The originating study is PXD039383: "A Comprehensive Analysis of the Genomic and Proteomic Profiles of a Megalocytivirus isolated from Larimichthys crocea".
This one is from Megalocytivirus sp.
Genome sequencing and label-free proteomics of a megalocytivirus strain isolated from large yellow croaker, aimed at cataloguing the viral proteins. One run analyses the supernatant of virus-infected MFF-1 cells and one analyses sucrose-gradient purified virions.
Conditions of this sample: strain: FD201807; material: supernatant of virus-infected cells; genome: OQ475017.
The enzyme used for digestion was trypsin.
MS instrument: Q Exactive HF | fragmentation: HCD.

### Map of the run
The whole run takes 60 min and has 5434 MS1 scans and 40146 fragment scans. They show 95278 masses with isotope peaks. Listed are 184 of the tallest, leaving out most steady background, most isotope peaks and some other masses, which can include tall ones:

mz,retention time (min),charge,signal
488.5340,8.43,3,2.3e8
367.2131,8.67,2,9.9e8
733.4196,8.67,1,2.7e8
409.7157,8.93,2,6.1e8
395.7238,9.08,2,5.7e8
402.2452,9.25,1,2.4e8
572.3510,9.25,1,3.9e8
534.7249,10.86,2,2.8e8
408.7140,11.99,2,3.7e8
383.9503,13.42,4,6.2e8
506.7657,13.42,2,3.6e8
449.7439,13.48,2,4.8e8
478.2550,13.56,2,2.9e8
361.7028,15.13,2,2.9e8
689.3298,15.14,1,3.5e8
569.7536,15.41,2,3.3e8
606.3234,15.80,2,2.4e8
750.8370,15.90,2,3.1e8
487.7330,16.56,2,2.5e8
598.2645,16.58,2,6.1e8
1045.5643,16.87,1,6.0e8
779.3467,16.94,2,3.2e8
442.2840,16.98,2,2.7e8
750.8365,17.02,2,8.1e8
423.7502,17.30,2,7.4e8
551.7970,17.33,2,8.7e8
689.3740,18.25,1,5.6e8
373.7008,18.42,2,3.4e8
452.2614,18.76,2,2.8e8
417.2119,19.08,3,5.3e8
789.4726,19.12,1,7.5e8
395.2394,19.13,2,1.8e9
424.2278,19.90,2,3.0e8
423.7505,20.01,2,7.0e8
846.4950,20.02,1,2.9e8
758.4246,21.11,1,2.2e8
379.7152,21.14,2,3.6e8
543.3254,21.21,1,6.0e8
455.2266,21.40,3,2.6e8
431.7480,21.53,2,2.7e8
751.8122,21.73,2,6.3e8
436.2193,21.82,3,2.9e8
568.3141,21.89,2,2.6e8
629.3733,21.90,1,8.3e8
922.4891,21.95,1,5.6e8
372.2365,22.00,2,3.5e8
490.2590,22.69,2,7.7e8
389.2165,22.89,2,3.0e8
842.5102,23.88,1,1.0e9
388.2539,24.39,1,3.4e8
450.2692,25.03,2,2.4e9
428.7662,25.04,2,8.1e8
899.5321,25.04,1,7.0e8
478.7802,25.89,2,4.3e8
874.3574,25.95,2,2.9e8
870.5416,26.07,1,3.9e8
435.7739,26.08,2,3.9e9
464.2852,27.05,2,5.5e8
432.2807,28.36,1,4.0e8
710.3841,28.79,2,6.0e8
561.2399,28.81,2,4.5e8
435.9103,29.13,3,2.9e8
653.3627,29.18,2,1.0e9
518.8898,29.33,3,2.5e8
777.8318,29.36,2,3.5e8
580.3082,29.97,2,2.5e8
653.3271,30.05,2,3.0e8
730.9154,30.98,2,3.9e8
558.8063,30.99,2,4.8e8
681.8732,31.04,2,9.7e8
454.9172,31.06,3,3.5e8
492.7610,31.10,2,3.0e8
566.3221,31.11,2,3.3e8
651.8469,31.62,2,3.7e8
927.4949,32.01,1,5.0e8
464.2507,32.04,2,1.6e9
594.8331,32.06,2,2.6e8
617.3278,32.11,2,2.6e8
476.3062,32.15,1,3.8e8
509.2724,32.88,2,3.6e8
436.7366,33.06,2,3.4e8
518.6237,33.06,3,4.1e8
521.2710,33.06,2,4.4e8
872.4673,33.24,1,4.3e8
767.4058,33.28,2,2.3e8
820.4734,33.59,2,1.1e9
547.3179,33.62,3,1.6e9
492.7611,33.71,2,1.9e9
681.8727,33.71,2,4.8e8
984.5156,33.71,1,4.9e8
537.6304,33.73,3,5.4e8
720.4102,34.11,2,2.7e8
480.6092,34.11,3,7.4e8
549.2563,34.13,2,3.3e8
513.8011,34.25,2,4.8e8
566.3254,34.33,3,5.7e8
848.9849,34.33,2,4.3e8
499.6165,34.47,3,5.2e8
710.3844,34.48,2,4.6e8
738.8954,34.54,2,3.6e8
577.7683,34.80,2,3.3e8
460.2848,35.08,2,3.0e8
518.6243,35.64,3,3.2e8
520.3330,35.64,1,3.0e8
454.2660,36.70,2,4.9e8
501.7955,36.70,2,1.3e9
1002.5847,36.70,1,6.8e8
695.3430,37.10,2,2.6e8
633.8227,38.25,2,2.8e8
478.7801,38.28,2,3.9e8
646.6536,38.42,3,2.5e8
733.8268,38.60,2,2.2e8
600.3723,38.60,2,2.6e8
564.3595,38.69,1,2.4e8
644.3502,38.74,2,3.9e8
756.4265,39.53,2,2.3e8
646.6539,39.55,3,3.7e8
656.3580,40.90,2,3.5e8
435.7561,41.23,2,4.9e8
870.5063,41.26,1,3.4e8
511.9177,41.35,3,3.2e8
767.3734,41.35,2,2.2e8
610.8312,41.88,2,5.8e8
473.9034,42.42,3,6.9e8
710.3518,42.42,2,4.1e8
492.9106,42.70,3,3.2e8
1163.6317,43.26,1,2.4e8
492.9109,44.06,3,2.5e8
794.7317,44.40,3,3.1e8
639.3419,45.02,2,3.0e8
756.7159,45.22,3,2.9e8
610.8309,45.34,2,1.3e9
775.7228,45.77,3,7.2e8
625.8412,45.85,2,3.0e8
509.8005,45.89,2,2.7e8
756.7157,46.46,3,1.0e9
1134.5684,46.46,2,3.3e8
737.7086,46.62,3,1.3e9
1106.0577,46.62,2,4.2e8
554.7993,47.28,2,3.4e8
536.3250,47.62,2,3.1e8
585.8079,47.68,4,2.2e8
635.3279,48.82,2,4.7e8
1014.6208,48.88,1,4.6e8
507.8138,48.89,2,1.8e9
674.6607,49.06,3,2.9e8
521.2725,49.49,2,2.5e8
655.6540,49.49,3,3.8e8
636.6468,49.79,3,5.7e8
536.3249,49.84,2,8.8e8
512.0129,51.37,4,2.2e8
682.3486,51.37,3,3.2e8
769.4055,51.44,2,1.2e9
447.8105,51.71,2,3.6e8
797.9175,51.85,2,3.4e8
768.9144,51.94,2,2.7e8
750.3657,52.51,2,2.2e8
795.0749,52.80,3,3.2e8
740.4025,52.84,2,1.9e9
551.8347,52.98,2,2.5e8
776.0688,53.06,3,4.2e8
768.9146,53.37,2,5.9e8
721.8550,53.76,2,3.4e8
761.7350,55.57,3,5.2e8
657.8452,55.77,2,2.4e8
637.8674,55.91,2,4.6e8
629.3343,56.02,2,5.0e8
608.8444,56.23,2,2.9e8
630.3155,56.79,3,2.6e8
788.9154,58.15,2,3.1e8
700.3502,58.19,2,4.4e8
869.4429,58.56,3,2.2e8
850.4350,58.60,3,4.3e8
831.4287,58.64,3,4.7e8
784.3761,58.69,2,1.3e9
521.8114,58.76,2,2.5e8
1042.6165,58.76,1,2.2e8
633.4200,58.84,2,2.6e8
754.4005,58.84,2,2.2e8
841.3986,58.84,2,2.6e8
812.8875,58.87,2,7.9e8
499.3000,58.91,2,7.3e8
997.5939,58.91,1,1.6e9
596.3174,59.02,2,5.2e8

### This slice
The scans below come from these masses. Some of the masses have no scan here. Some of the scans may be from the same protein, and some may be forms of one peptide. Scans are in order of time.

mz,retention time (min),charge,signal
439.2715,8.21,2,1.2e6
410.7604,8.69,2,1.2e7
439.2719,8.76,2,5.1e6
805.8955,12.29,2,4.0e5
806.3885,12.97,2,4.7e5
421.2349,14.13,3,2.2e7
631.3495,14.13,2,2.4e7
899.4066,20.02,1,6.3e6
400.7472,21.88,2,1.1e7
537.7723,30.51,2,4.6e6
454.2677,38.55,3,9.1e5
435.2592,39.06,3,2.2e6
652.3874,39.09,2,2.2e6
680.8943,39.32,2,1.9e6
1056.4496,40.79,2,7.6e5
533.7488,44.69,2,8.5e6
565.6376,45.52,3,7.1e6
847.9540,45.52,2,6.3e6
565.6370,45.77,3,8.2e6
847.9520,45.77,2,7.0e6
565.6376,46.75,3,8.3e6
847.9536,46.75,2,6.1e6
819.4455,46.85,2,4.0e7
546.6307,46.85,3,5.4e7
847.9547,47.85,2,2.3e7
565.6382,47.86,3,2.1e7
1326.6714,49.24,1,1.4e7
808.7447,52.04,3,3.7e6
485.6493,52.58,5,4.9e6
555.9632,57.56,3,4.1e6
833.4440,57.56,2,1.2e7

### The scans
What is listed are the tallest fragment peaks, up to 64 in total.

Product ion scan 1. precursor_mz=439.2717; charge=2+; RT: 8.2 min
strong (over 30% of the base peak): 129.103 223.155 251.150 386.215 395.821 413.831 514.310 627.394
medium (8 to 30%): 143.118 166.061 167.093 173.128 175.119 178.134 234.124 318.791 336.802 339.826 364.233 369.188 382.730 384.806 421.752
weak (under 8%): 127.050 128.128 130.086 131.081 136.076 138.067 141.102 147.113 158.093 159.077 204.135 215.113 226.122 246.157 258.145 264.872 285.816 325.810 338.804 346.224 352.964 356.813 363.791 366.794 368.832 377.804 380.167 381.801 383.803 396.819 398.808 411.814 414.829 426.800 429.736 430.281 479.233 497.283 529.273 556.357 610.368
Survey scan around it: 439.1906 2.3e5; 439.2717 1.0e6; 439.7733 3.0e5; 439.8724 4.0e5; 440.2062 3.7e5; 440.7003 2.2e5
Match: no confident match

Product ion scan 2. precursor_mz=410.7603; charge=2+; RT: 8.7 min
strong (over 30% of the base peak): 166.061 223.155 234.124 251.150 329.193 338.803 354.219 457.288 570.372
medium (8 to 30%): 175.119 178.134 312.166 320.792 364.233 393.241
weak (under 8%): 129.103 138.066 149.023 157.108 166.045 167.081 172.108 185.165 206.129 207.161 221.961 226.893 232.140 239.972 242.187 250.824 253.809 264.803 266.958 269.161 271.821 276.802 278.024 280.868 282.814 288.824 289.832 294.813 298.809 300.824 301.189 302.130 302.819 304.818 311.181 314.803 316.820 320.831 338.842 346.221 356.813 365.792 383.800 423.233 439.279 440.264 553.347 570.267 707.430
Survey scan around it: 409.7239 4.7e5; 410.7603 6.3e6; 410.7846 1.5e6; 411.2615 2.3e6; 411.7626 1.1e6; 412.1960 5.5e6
Match: LHLKPGR (secure, 99%)
What each peak is: 570.37 = y5 | 251.15 = b2 | 354.22 = y6^2 | 457.29 = y4 | 223.16 = a2 | 329.19 = y3 | 175.12 = y1 | 364.23 = b3 | 312.17 = y3-17 | 553.35 = y5-17 | 707.43 = y6 | 242.19 = int(LK) | 157.11 = y1-18 | 439.28 = y4-18 | 346.22 = b3-18 | 440.26 = y4-17 | 311.18 = y3-18 | 232.14 = y2

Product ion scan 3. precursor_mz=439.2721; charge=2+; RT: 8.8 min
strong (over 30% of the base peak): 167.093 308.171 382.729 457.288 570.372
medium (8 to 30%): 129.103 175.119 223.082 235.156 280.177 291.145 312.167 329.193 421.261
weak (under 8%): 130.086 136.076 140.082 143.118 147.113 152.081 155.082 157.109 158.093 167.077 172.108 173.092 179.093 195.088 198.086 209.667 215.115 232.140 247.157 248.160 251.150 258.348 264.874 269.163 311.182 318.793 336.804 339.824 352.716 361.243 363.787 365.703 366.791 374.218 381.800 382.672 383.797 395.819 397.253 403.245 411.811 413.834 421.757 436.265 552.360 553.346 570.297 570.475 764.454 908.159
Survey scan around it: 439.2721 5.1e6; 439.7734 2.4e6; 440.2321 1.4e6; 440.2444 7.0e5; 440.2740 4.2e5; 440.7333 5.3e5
Relative to scan 2, the neutral mass is about 57.02 Da heavier. Shared peaks include scan 2's y1, y2, y3, y4 and y5. Shifted by that mass, divided by the ion's charge: scan 2's b2 to 308.17, y6 to 764.45, y6^2 to 382.73.
Match: LH[+57.0215]LKPGR (probable, 90%)
What each peak is: 308.17 = b2 | 570.37 = y5 | 382.73 = y6^2 | 457.29 = y4 | 329.19 = y3 | 280.18 = a2 | 175.12 = y1 | 312.17 = y3-17 | 374.22 = y6-17^2 | 436.27 = int(H[+57.0215]LK) | 155.08 = int(PG) | 403.25 = b3-18 | 764.45 = y6 | 553.35 = y5-17 | 158.09 = y1-17 | 215.12 = y2-17 | 157.11 = y1-18 | 232.14 = y2 | 311.18 = y3-18

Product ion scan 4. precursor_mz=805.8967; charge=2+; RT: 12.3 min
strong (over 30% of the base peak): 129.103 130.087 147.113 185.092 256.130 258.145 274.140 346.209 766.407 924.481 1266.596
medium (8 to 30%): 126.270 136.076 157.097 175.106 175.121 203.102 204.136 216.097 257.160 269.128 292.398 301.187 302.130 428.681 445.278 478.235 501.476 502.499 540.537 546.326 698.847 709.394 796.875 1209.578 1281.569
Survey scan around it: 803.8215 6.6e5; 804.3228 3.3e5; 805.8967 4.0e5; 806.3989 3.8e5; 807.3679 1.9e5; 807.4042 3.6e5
Match: TTAAGGGGNGTGYTVAQK (secure, 99%)
What each peak is: 256.13 = b3-18 | 129.10 = y1-18 | 185.09 = b2-18 | 346.21 = y3 | 274.14 = b3 | 147.11 = y1 | 1266.60 = y14 | 258.15 = y2-17 | 924.48 = y9 | 766.41 = y7 | 130.09 = y1-17 | 445.28 = y4 | 546.33 = y5 | 136.08 = immonium Y | 203.10 = b2 | 1209.58 = y13 | 257.16 = y2-18 | 175.11 = a2 | 216.10 = int(GTG) | 709.39 = y6

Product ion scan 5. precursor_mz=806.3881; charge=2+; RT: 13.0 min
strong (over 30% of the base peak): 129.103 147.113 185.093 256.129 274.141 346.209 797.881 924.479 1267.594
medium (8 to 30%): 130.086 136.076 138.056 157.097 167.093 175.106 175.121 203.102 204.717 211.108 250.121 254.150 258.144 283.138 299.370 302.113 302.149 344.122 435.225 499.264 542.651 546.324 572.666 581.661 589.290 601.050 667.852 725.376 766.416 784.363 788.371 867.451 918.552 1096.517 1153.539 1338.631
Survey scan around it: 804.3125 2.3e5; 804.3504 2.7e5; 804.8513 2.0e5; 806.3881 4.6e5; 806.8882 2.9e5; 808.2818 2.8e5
Relative to scan 4, this peptide measures about 0.98 Da heavier. Recurring here: scan 4's b2, b3, y1, y3, y5, y7 and y9. Shifted by that mass: scan 4's y14 to 1267.59.
Match: TTAAGGGGN[+0.9840]GTGYTVAQK (probable, 95%)
What each peak is: 256.13 = b3-18 | 185.09 = b2-18 | 129.10 = y1-18 | 1267.59 = y14 | 924.48 = y9 | 147.11 = y1 | 346.21 = y3 | 274.14 = b3 | 797.88 = prec-17^2 | 136.08 = immonium Y | 1096.52 = y11 | 546.32 = y5 | 130.09 = y1-17 | 435.23 = int(YTVA) | 867.45 = y8 | 1153.54 = y12 | 766.42 = y7 | 1338.63 = y15 | 175.11 = a2 | 258.14 = y2-17 | 203.10 = b2

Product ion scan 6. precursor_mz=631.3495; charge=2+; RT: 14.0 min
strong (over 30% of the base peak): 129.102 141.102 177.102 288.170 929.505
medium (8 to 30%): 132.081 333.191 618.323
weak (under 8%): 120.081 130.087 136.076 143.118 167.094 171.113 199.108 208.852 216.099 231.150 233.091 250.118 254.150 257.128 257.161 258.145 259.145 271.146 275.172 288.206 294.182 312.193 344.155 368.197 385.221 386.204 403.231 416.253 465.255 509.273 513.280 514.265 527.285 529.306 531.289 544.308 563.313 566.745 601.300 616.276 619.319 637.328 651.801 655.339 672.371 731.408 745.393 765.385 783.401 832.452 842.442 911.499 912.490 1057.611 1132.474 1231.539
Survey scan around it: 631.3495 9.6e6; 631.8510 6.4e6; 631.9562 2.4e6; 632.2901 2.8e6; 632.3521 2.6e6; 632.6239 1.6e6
Match: [+57.0215]-FKPTLSQQQK (probable, 85%)
What each peak is: 177.10 = a1 | 929.51 = y8 | 129.10 = y1-18 | 333.19 = b2 | 618.32 = y5 | 912.49 = y8-17 | 731.41 = b6 | 655.34 = int(PTLSQQ) | 911.50 = y8-18 | 386.20 = y3-17 | 832.45 = y7 | 385.22 = y3-18 | 403.23 = y3 | 527.29 = int(PTLSQ) | 465.26 = y8^2 | 216.10 = int(SQ) | 514.27 = b4-17 | 294.18 = int(PTL-18) | 531.29 = b4 | 529.31 = y9^2 | 120.08 = immonium F | 842.44 = b7-17 | 199.11 = int(PT) | 258.15 = y2-17 | 275.17 = y2 | 171.11 = int(PT-28) | 601.30 = y5-17 | 1057.61 = y9 | 513.28 = b4-18 | 257.16 = y2-18 | 130.09 = y1-17 | 344.16 = int(SQQ) | 312.19 = int(PTL)

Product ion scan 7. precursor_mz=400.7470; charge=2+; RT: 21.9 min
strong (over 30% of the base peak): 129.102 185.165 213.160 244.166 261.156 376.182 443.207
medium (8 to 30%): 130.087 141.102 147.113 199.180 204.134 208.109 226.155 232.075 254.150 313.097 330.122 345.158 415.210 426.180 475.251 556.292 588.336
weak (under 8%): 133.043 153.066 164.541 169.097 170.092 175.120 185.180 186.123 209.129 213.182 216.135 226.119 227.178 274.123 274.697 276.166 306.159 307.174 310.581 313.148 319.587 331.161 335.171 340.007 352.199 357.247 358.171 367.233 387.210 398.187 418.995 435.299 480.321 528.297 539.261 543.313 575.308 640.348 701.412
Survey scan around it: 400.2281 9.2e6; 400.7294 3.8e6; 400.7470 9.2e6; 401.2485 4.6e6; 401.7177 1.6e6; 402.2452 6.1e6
Match: VLLVD[+57.0215]GK (favoured, 75%)
What each peak is: 185.17 = a2 | 376.18 = y3 | 213.16 = b2 | 129.10 = y1-18 | 588.34 = y5 | 147.11 = y1 | 204.13 = y2 | 475.25 = y4 | 130.09 = y1-17 | 701.41 = y6 | 358.17 = y3-18 | 186.12 = y2-18

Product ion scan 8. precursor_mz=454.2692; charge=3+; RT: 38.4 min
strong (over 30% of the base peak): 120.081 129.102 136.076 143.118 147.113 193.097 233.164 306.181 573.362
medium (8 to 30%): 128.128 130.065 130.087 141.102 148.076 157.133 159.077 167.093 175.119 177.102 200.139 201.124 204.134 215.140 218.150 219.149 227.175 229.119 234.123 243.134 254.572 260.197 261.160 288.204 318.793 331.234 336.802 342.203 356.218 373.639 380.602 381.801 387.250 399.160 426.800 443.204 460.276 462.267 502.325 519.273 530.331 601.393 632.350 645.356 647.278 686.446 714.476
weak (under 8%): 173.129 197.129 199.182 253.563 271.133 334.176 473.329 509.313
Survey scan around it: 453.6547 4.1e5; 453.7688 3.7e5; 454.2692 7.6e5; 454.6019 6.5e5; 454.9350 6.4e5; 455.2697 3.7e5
Match: EQRLRFAGAALK selected as M+1 (probable, 85%)
What each peak is: 120.08 = immonium F | 129.10 = y1-18 | 147.11 = y1 | 130.09 = y1-17 | 331.23 = y3 | 260.20 = y2 | 342.20 = b5^2 | 530.33 = y6

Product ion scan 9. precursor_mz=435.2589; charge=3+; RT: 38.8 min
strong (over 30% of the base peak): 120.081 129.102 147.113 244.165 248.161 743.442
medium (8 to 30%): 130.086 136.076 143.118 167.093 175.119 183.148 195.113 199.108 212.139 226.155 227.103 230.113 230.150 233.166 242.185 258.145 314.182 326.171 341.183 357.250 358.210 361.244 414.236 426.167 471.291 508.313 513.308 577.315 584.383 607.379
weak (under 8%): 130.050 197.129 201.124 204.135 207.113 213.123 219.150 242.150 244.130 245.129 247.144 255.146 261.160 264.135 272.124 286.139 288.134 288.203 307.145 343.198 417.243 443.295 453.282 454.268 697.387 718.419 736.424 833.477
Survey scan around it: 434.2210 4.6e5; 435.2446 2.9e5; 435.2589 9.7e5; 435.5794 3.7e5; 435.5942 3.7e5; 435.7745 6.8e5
Match: KTQIPEVFLTK (secure, 99%)
What each peak is: 120.08 = immonium F | 129.10 = y1-18 | 147.11 = y1 | 248.16 = y2 | 130.09 = y1-17 | 471.29 = b4 | 508.31 = y4 | 361.24 = y3 | 358.21 = b3 | 230.15 = b2 | 212.14 = b2-18 | 607.38 = y5 | 326.17 = int(PEV) | 341.18 = b3-17 | 343.20 = int(TQI) | 833.48 = y7 | 443.30 = a4 | 697.39 = b6 | 454.27 = b4-17 | 213.12 = b2-17 | 417.24 = y7^2 | 718.42 = y6-18 | 736.42 = y6 | 453.28 = b4-18

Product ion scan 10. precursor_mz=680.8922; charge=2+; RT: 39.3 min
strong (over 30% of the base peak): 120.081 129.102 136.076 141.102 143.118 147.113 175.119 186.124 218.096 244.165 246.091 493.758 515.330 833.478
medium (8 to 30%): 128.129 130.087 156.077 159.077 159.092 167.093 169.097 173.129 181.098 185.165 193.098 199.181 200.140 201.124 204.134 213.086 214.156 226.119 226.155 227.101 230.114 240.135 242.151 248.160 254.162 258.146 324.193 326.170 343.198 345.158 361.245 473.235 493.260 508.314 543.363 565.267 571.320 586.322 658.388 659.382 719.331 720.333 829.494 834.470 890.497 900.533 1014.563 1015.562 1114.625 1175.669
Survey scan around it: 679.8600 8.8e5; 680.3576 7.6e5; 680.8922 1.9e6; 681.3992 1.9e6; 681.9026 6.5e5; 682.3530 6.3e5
Compared with scan 9, the neutral mass is about 57.01 Da heavier. Recurring here: scan 9's y1, y2, y3, y4 and y7.
Match: K[+57.0215]TQIPEVFLTK (uncertain, 60%) / [+57.0215]-KTQIPEVFLTK (outside chance, 30%)
The peaks do not settle the modification site.
What each peak is for the first candidate: 129.10 = y1-18 | 120.08 = immonium F | 833.48 = y7 | 147.11 = y1 | 130.09 = y1-17 | 248.16 = y2 | 1175.67 = y10 | 508.31 = y4 | 361.25 = y3

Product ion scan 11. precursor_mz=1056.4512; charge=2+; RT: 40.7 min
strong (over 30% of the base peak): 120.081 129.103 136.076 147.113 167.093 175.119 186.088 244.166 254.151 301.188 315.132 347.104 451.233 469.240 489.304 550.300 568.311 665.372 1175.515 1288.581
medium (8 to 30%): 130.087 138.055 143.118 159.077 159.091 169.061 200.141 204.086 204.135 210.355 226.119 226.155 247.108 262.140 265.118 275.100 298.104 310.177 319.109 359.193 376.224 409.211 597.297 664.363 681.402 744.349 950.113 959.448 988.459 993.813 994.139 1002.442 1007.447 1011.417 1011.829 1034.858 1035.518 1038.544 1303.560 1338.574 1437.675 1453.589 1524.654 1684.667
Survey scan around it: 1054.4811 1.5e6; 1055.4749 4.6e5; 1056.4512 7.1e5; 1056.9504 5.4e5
Match: GQELC[+57.0215]ADYSENTFTE[+57.0215]YK (favoured, 75%)
What each peak is: 129.10 = y1-18 | 186.09 = b2 | 315.13 = b3 | 147.11 = y1 | 347.10 = int(C[+57.0215]AD) | 120.08 = immonium F | 1175.52 = y9 | 136.08 = immonium Y | 130.09 = y1-17 | 1524.65 = y12 | 1453.59 = y11 | 597.30 = y4 | 1684.67 = y13 | 959.45 = y7 | 310.18 = y2 | 169.06 = b2-17 | 1338.57 = y10 | 298.10 = b3-17 | 744.35 = y5

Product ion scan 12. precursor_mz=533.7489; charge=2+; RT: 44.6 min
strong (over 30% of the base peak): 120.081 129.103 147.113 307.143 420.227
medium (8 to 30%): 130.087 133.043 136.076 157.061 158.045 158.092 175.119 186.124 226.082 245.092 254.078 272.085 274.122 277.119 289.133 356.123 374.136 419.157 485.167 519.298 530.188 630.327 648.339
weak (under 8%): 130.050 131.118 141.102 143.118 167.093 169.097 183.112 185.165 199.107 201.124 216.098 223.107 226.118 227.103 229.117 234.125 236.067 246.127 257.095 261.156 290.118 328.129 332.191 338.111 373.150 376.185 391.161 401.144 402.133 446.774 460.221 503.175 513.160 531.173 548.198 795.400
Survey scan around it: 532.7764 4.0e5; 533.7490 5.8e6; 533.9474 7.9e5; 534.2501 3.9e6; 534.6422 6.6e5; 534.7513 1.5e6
Match: [+27.9949]-ENFEVLC[+57.0215]K (probable, 85%)
What each peak is: 120.08 = immonium F | 307.14 = y2 | 129.10 = y1-18 | 147.11 = y1 | 420.23 = y3 | 272.09 = b2 | 519.30 = y4 | 130.09 = y1-17 | 648.34 = y5 | 133.04 = immonium C(cam) | 254.08 = b2-18 | 158.05 = b1 | 277.12 = int(FE) | 289.13 = y2-18 | 630.33 = y5-18 | 274.12 = int(LC[+57.0215]) | 530.19 = b4-18 | 419.16 = b3 | 290.12 = y2-17 | 795.40 = y6 | 391.16 = a3 | 130.05 = a1 | 531.17 = b4-17 | 401.14 = b3-18 | 548.20 = b4 | 201.12 = int(EV-28) | 376.19 = int(FEV) | 229.12 = int(EV) | 246.13 = int(LC[+57.0215]-28) | 402.13 = b3-17

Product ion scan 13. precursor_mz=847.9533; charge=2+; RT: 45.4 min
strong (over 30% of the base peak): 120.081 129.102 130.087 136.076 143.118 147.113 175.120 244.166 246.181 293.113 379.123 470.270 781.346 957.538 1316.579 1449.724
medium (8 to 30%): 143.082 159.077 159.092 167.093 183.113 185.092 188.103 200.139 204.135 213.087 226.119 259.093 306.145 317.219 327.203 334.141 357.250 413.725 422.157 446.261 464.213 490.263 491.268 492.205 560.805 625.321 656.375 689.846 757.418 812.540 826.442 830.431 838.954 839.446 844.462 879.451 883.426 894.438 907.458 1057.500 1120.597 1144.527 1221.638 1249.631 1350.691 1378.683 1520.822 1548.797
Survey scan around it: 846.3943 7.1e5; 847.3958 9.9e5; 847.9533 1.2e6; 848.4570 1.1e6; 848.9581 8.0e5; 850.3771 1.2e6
Match: RTE[+57.0215]VLTSLYEEAVK (favoured, 65%)
What each peak is: 136.08 = immonium Y | 147.11 = y1 | 129.10 = y1-18 | 957.54 = b8 | 130.09 = y1-17 | 246.18 = y2 | 1449.72 = b12 | 293.11 = int(YE) | 470.27 = b8-18^2 | 839.45 = prec-17^2 | 1378.68 = b11 | 1120.60 = b9 | 317.22 = y3 | 1548.80 = b13 | 1249.63 = b10 | 838.95 = prec-18^2 | 844.46 = b7 | 560.81 = b9^2 | 446.26 = y4 | 422.16 = int(YEE) | 259.09 = int(EE) | 757.42 = b6 | 625.32 = b10^2 | 656.38 = b5 | 826.44 = b7-18 | 413.73 = b7-18^2 | 689.85 = b11^2 | 1350.69 = a11

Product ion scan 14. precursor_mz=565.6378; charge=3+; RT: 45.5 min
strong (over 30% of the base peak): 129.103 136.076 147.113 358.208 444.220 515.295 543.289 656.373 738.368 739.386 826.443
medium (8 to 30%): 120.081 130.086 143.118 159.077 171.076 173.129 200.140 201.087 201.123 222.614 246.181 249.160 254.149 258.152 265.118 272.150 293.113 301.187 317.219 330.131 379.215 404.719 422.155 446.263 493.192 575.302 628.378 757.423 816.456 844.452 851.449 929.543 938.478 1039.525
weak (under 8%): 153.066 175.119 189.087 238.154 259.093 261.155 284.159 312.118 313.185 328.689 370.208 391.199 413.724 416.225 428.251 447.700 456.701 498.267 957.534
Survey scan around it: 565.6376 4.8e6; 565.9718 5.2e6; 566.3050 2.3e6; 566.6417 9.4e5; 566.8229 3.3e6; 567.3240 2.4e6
Match: RTE[+57.0215]VLTSLYEEAVK (favoured, 65%) / [+57.0215]-RTEVLTSLYEEAVK (outside chance, 25%)
The peaks do not settle the modification site.
What each peak is for the first candidate: 543.29 = b4 | 738.37 = y6 | 136.08 = immonium Y | 444.22 = b3 | 515.30 = a4 | 656.37 = b5 | 826.44 = b7-18 | 147.11 = y1 | 129.10 = y1-18 | 575.30 = y5 | 844.45 = b7 | 628.38 = a5 | 293.11 = int(YE) | 258.15 = b2 | 446.26 = y4 | 317.22 = y3 | 493.19 = int(YEEA) | 173.13 = int(SL-28) | 422.16 = int(YEE) | 130.09 = y1-17 | 330.13 = int(EEA) | 938.48 = y8 | 851.45 = y7 | 246.18 = y2 | 757.42 = b6 | 379.22 = b6^2 | 265.12 = int(YE-28) | 816.46 = a7 | 201.12 = int(SL) | 171.08 = int(TS-18) | 272.15 = b4^2 | 929.54 = a8 | 222.61 = b3^2 | 201.09 = int(EA) | 1039.53 = y9 | 413.72 = b7-18^2 | 428.25 = y4-18 | 370.21 = b6-18^2 | 957.53 = b8 | 259.09 = int(EE) | 328.69 = b5^2 | 416.23 = a3 | 189.09 = int(TS) | 312.12 = int(EEA-18)

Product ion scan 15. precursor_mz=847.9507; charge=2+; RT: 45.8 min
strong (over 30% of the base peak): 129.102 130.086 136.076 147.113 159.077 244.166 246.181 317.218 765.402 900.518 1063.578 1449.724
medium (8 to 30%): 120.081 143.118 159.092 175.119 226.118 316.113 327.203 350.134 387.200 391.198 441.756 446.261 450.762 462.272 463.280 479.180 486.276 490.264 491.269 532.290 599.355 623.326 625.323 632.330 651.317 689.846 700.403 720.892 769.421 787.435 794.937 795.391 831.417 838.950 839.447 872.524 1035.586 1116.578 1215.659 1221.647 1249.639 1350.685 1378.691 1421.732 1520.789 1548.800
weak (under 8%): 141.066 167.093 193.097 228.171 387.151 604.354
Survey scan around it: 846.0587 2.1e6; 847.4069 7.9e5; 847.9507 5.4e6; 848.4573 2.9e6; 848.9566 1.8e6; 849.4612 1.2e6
Match: RTEVLTSLYE[+57.0215]EAVK (probable, 90%)
What each peak is: 1063.58 = b9 | 147.11 = y1 | 129.10 = y1-18 | 900.52 = b8 | 136.08 = immonium Y | 130.09 = y1-17 | 1449.72 = b12 | 246.18 = y2 | 317.22 = y3 | 1378.69 = b11 | 1249.64 = b10 | 1548.80 = b13 | 316.11 = int(E[+57.0215]E) | 1520.79 = y13-18 | 839.45 = prec-17^2 | 787.44 = b7 | 446.26 = y4 | 599.36 = b5 | 625.32 = b10^2 | 1350.69 = a11 | 479.18 = int(YE[+57.0215]E) | 441.76 = b8-18^2 | 700.40 = b6 | 350.13 = int(YE[+57.0215]) | 838.95 = prec-18^2 | 872.52 = a8 | 1421.73 = a12 | 387.20 = b3 | 486.28 = b4 | 769.42 = b7-18 | 795.39 = y6 | 632.33 = y5 | 450.76 = b8^2 | 1035.59 = a9 | 689.85 = b11^2 | 1221.65 = a10 | 532.29 = b9^2 | 387.15 = int(E[+57.0215]EA) | 228.17 = y2-18

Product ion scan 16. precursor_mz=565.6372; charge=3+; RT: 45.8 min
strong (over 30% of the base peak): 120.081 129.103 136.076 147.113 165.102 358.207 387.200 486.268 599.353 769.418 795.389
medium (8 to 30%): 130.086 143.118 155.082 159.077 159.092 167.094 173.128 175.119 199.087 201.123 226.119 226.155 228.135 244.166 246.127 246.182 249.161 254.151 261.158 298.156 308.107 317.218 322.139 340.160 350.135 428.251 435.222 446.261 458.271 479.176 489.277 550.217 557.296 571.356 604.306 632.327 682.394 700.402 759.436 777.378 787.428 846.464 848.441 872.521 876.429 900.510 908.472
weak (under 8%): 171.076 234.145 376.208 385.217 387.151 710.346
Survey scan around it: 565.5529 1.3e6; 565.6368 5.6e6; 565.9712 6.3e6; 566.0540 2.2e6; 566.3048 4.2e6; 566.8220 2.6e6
The same neutral mass as scan 15, in a different charge state and at about the same time. Recurring here: that scan's b7, b8, y1, y2, y3, y4, y5 and y6.
Match: RTEVLTSLYE[+57.0215]EAVK (favoured, 75%)
What each peak is: 486.27 = b4 | 136.08 = immonium Y | 795.39 = y6 | 599.35 = b5 | 147.11 = y1 | 129.10 = y1-18 | 769.42 = b7-18 | 387.20 = b3 | 130.09 = y1-17 | 350.14 = int(YE[+57.0215]) | 632.33 = y5 | 787.43 = b7 | 571.36 = a5 | 173.13 = int(SL-28) | 682.39 = b6-18 | 446.26 = y4 | 479.18 = int(YE[+57.0215]E) | 700.40 = b6 | 317.22 = y3 | 458.27 = a4 | 550.22 = int(YE[+57.0215]EA) | 322.14 = int(YE[+57.0215]-28) | 759.44 = a7 | 900.51 = b8 | 777.38 = y6-18 | 872.52 = a8 | 246.18 = y2 | 201.12 = int(SL) | 428.25 = y4-18 | 908.47 = y7 | 387.15 = int(E[+57.0215]EA) | 385.22 = b7-18^2

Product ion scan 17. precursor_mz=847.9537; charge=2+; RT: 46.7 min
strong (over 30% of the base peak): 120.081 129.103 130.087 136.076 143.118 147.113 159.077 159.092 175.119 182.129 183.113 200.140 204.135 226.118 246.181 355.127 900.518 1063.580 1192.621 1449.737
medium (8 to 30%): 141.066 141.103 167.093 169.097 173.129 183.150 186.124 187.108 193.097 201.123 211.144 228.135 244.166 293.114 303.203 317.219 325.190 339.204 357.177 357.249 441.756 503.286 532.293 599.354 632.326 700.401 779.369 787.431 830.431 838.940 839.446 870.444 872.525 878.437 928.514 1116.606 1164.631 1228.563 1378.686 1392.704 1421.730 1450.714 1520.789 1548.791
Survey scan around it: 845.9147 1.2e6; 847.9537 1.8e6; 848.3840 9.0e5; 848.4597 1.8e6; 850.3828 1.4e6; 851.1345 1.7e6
Same precursor as scan 15. A modification may sit on another residue here, which would move the fragments between the two sites. The peaks in common include scan 15's b9, b9^2, b11, b13, y1, y2, y3 and y5.
Match: RTEVLTSLYEE[+57.0215]AVK (probable, 90%)
What each peak is: 129.10 = y1-18 | 1192.62 = b10 | 147.11 = y1 | 900.52 = b8 | 136.08 = immonium Y | 130.09 = y1-17 | 246.18 = y2 | 1063.58 = b9 | 503.29 = y4 | 1378.69 = b11 | 839.45 = prec-17^2 | 1520.79 = y13-18 | 441.76 = b8-18^2 | 317.22 = y3 | 532.29 = b9^2 | 1548.79 = b13 | 700.40 = b6 | 1164.63 = a10 | 787.43 = b7 | 632.33 = y5 | 838.94 = prec-18^2 | 599.35 = b5 | 872.53 = a8 | 357.18 = int(E[+57.0215]AV)

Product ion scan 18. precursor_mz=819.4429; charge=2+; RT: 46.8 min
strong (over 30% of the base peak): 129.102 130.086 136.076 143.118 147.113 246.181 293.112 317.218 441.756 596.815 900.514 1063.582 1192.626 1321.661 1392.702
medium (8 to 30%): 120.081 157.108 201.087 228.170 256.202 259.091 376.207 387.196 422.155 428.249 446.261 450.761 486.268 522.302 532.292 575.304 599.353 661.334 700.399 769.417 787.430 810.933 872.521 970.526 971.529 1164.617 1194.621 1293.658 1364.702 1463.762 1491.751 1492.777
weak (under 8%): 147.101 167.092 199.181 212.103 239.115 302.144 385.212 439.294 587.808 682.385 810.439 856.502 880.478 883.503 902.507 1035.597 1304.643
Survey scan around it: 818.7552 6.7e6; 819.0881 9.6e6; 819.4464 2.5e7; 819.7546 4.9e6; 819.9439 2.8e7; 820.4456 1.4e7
Compared with scan 15, the neutral mass is about 57.02 Da lighter. Recurring here: that scan's b8, b8^2, b9, b9^2, y1, y2, y3 and y4. Shifted by that mass, divided by the ion's charge: that scan's b10 to 1192.63, b10^2 to 596.82, b11 to 1321.66, b11^2 to 661.33, b12 to 1392.70.
Match: RTEVLTSLYEEAVK (secure, 99%)
What each peak is: 147.11 = y1 | 900.51 = b8 | 136.08 = immonium Y | 1392.70 = b12 | 129.10 = y1-18 | 246.18 = y2 | 130.09 = y1-17 | 1192.63 = b10 | 1063.58 = b9 | 1321.66 = b11 | 317.22 = y3 | 441.76 = b8-18^2 | 596.82 = b10^2 | 293.11 = int(YE) | 810.93 = prec-17^2 | 787.43 = b7 | 259.09 = int(EE) | 1463.76 = y13-18 | 1364.70 = a12 | 532.29 = b9^2 | 446.26 = y4 | 700.40 = b6 | 422.16 = int(YEE) | 486.27 = b4 | 450.76 = b8^2 | 599.35 = b5 | 661.33 = b11^2 | 769.42 = b7-18 | 387.20 = b3 | 575.30 = y5 | 872.52 = a8 | 201.09 = int(EA) | 228.17 = y2-18 | 428.25 = y4-18 | 810.44 = prec-18^2 | 587.81 = b10-18^2 | 682.39 = b6-18 | 385.21 = b7-18^2 | 1304.64 = b11-17

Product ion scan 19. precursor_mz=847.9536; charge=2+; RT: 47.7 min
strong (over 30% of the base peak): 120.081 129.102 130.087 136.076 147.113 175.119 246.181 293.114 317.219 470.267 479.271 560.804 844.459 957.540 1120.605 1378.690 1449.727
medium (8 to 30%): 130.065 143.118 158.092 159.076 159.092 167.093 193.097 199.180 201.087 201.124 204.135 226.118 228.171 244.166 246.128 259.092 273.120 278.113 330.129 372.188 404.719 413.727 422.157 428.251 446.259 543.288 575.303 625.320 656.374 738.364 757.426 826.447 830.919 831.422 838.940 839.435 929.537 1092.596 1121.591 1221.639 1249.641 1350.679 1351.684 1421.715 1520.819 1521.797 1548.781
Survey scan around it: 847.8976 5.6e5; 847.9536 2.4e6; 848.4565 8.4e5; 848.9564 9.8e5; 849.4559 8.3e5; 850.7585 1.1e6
The same precursor as scan 17. A modification may sit on another residue here, which would move the fragments between the two sites. The peaks in common include that scan's b11, b13, y1, y2 and y3.
Match: RTE[+57.0215]VLTSLYEEAVK (favoured, 65%)
What each peak is: 957.54 = b8 | 147.11 = y1 | 136.08 = immonium Y | 129.10 = y1-18 | 130.09 = y1-17 | 470.27 = b8-18^2 | 246.18 = y2 | 1378.69 = b11 | 1449.73 = b12 | 317.22 = y3 | 293.11 = int(YE) | 1120.61 = b9 | 844.46 = b7 | 560.80 = b9^2 | 479.27 = b8^2 | 1249.64 = b10 | 656.37 = b5 | 259.09 = int(EE) | 826.45 = b7-18 | 413.73 = b7-18^2 | 446.26 = y4 | 422.16 = int(YEE) | 1548.78 = b13 | 757.43 = b6 | 839.44 = prec-17^2 | 929.54 = a8 | 625.32 = b10^2 | 738.36 = y6 | 575.30 = y5 | 228.17 = y2-18 | 838.94 = prec-18^2 | 330.13 = int(EEA) | 201.12 = int(SL) | 543.29 = b4 | 201.09 = int(EA) | 428.25 = y4-18

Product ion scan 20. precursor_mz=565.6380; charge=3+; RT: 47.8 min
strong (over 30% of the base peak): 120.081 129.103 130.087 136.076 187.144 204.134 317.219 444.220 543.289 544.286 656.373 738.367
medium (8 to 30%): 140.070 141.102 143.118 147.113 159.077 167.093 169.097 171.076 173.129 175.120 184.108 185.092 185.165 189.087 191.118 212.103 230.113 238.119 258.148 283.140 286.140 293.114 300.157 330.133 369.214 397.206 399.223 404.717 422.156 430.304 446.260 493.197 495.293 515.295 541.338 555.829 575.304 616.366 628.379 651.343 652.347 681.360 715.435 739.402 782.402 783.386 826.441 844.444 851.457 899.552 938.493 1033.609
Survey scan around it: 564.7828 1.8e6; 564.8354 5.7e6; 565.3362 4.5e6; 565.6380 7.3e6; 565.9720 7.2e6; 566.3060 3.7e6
Match: RTE[+57.0215]VLTSLYEEAVK (uncertain, 40%) / [+57.0215]-RTEVLTSLYEEAVK (outside chance, 30%)
The peaks do not settle the modification site.
What each peak is for the first candidate: 543.29 = b4 | 317.22 = y3 | 444.22 = b3 | 738.37 = y6 | 136.08 = immonium Y | 656.37 = b5 | 129.10 = y1-18 | 130.09 = y1-17 | 826.44 = b7-18 | 147.11 = y1 | 575.30 = y5 | 399.22 = int(E[+57.0215]VL) | 628.38 = a5 | 446.26 = y4 | 515.30 = a4 | 300.16 = int(EAV) | 330.13 = int(EEA) | 851.46 = y7 | 422.16 = int(YEE)

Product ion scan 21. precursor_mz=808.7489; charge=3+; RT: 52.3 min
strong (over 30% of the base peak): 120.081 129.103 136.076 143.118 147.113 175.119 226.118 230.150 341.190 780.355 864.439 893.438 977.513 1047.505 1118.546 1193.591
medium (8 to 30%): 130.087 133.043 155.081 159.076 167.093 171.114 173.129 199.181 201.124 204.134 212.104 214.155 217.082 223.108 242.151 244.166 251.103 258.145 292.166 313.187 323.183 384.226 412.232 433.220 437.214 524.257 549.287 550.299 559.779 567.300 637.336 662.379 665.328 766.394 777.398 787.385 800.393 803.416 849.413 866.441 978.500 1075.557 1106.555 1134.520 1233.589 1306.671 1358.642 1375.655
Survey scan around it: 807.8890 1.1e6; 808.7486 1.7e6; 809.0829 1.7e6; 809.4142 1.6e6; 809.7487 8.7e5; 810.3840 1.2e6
Match: AVEHLDDLPGALSELSDLHAH[+57.0215]K (favoured, 75%)
What each peak is: 893.44 = b8 | 864.44 = y7 | 143.12 = a2 | 780.36 = b7 | 1193.59 = y10 | 129.10 = y1-18 | 1118.55 = b11 | 1047.51 = b10 | 341.19 = y2 | 977.51 = y8 | 147.11 = y1 | 226.12 = int(PGA) | 524.26 = b10^2 | 766.39 = y14^2 | 155.08 = int(PG) | 549.29 = y4 | 662.38 = y5 | 550.30 = b5 | 559.78 = b11^2 | 437.21 = b4 | 130.09 = y1-17 | 201.12 = int(LS) | 777.40 = y6 | 173.13 = int(LS-28) | 1106.56 = y9 | 412.23 = y3 | 1306.67 = y11 | 242.15 = int(GAL) | 323.18 = y5-17^2 | 171.11 = b2 | 665.33 = b6 | 217.08 = int(SE)

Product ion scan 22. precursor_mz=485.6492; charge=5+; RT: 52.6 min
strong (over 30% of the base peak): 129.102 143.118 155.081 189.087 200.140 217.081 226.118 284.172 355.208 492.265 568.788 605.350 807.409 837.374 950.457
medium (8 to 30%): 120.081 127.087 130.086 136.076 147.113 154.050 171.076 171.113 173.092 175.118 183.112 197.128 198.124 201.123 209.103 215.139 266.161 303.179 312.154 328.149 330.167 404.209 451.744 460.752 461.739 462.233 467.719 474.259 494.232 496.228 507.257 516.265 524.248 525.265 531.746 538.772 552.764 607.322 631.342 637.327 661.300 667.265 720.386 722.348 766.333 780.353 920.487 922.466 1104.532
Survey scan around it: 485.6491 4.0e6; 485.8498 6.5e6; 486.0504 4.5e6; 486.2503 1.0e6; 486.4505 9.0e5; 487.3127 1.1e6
Match: AVEH[+57.0215]LDDLPGALSELSDLHAHK (uncertain, 40%) / AVE[+57.0215]HLDDLPGALSELSDLHAHK (outside chance, 20%) / [+57.0215]-AVEHLDDLPGALSELSDLHAHK (outside chance, 10%)
The peaks do not settle the modification site.
What each peak is for the first candidate: 837.37 = b7 | 155.08 = int(PG) | 217.08 = int(SE) | 950.46 = b8 | 189.09 = int(SE-28) | 807.41 = y7 | 143.12 = a2 | 226.12 = int(PGA) | 568.79 = y10^2 | 355.21 = y3 | 284.17 = y2 | 129.10 = y1-18 | 492.27 = y4 | 605.35 = y5 | 266.16 = y2-18 | 460.75 = y8^2 | 920.49 = y8 | 147.11 = y1 | 404.21 = y7^2 | 209.10 = int(HA) | 127.09 = int(PG-28) | 130.09 = y1-17 | 201.12 = int(LS) | 922.47 = a8 | 330.17 = int(LSE) | 1104.53 = b10 | 451.74 = y8-18^2 | 720.39 = y6 | 516.27 = y9-18^2 | 171.11 = b2 | 303.18 = y5^2 | 607.32 = b5 | 552.76 = b10^2 | 312.15 = int(LSE-18) | 494.23 = b4 | 183.11 = int(LS-18) | 474.26 = y4-18 | 722.35 = b6

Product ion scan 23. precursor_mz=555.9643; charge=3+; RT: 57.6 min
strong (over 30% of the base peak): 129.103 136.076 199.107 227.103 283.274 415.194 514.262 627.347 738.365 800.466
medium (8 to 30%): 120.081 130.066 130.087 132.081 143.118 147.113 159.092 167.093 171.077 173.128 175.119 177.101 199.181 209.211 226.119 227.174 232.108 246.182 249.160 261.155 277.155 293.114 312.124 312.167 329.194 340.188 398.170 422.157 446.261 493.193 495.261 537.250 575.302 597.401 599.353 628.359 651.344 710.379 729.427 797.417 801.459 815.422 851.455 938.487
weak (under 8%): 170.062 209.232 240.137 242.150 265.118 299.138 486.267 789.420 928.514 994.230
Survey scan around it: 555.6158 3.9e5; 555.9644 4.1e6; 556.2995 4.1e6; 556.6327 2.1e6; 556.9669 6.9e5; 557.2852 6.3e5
Relative to scan 18, the neutral mass is about 28.00 Da heavier. The peaks in common include scan 18's y1, y2, y4 and y5. Moved by the same mass: scan 18's b3 to 415.19, b4 to 514.26, b5 to 627.35, b7 to 815.42, b8 to 928.51.
Match: [+27.9949]-RTEVLTSLYEEAVK (probable, 85%)
What each peak is: 136.08 = immonium Y | 514.26 = b4 | 415.19 = b3 | 129.10 = y1-18 | 627.35 = b5 | 738.37 = y6 | 147.11 = y1 | 130.09 = y1-17 | 599.35 = a5 | 797.42 = b7-18 | 851.46 = y7 | 493.19 = int(YEEA) | 422.16 = int(YEE) | 815.42 = b7 | 575.30 = y5 | 398.17 = b3-17 | 938.49 = y8 | 710.38 = b6-18 | 446.26 = y4 | 246.18 = y2 | 928.51 = b8 | 486.27 = a4

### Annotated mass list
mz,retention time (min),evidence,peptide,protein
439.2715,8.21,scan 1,unlabelled,-
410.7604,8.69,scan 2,LHLKPGR,-
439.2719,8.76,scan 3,LH[+57.0215]LKPGR,-
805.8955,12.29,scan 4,TTAAGGGGNGTGYTVAQK,Major capsid protein (A0A4P8GCU1)
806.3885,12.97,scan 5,TTAAGGGGN[+0.9840]GTGYTVAQK,Major capsid protein (A0A4P8GCU1)
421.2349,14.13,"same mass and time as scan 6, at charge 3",[+57.0215]-FKPTLSQQQK,-
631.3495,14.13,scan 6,[+57.0215]-FKPTLSQQQK,-
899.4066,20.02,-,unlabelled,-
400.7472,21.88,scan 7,VLLVD[+57.0215]GK (uncertain),-
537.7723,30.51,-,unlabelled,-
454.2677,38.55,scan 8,EQRLRFAGAALK selected as M+1,-
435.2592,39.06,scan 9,KTQIPEVFLTK,-
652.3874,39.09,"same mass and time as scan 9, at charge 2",KTQIPEVFLTK,-
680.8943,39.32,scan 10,K[+57.0215]TQIPEVFLTK (site uncertain),-
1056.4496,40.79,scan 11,GQELC[+57.0215]ADYSENTFTE[+57.0215]YK (uncertain),-
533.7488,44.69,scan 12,[+27.9949]-ENFEVLC[+57.0215]K,-
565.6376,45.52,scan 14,RTE[+57.0215]VLTSLYEEAVK (site uncertain),-
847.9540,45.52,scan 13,RTE[+57.0215]VLTSLYEEAVK (uncertain),-
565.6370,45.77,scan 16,RTEVLTSLYE[+57.0215]EAVK (uncertain),-
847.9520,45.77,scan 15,RTEVLTSLYE[+57.0215]EAVK,-
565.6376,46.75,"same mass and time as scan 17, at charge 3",RTEVLTSLYEE[+57.0215]AVK,-
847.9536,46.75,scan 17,RTEVLTSLYEE[+57.0215]AVK,-
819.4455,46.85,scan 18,RTEVLTSLYEEAVK,-
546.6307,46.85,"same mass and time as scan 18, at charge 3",RTEVLTSLYEEAVK,-
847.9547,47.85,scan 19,RTE[+57.0215]VLTSLYEEAVK (uncertain),-
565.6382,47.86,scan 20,RTE[+57.0215]VLTSLYEEAVK (only a guess),-
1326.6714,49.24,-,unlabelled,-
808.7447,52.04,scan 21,AVEHLDDLPGALSELSDLHAH[+57.0215]K (uncertain),-
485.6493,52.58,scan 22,AVEH[+57.0215]LDDLPGALSELSDLHAHK (only a guess),-
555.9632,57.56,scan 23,[+27.9949]-RTEVLTSLYEEAVK,-
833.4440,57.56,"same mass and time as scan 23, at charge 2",[+27.9949]-RTEVLTSLYEEAVK,-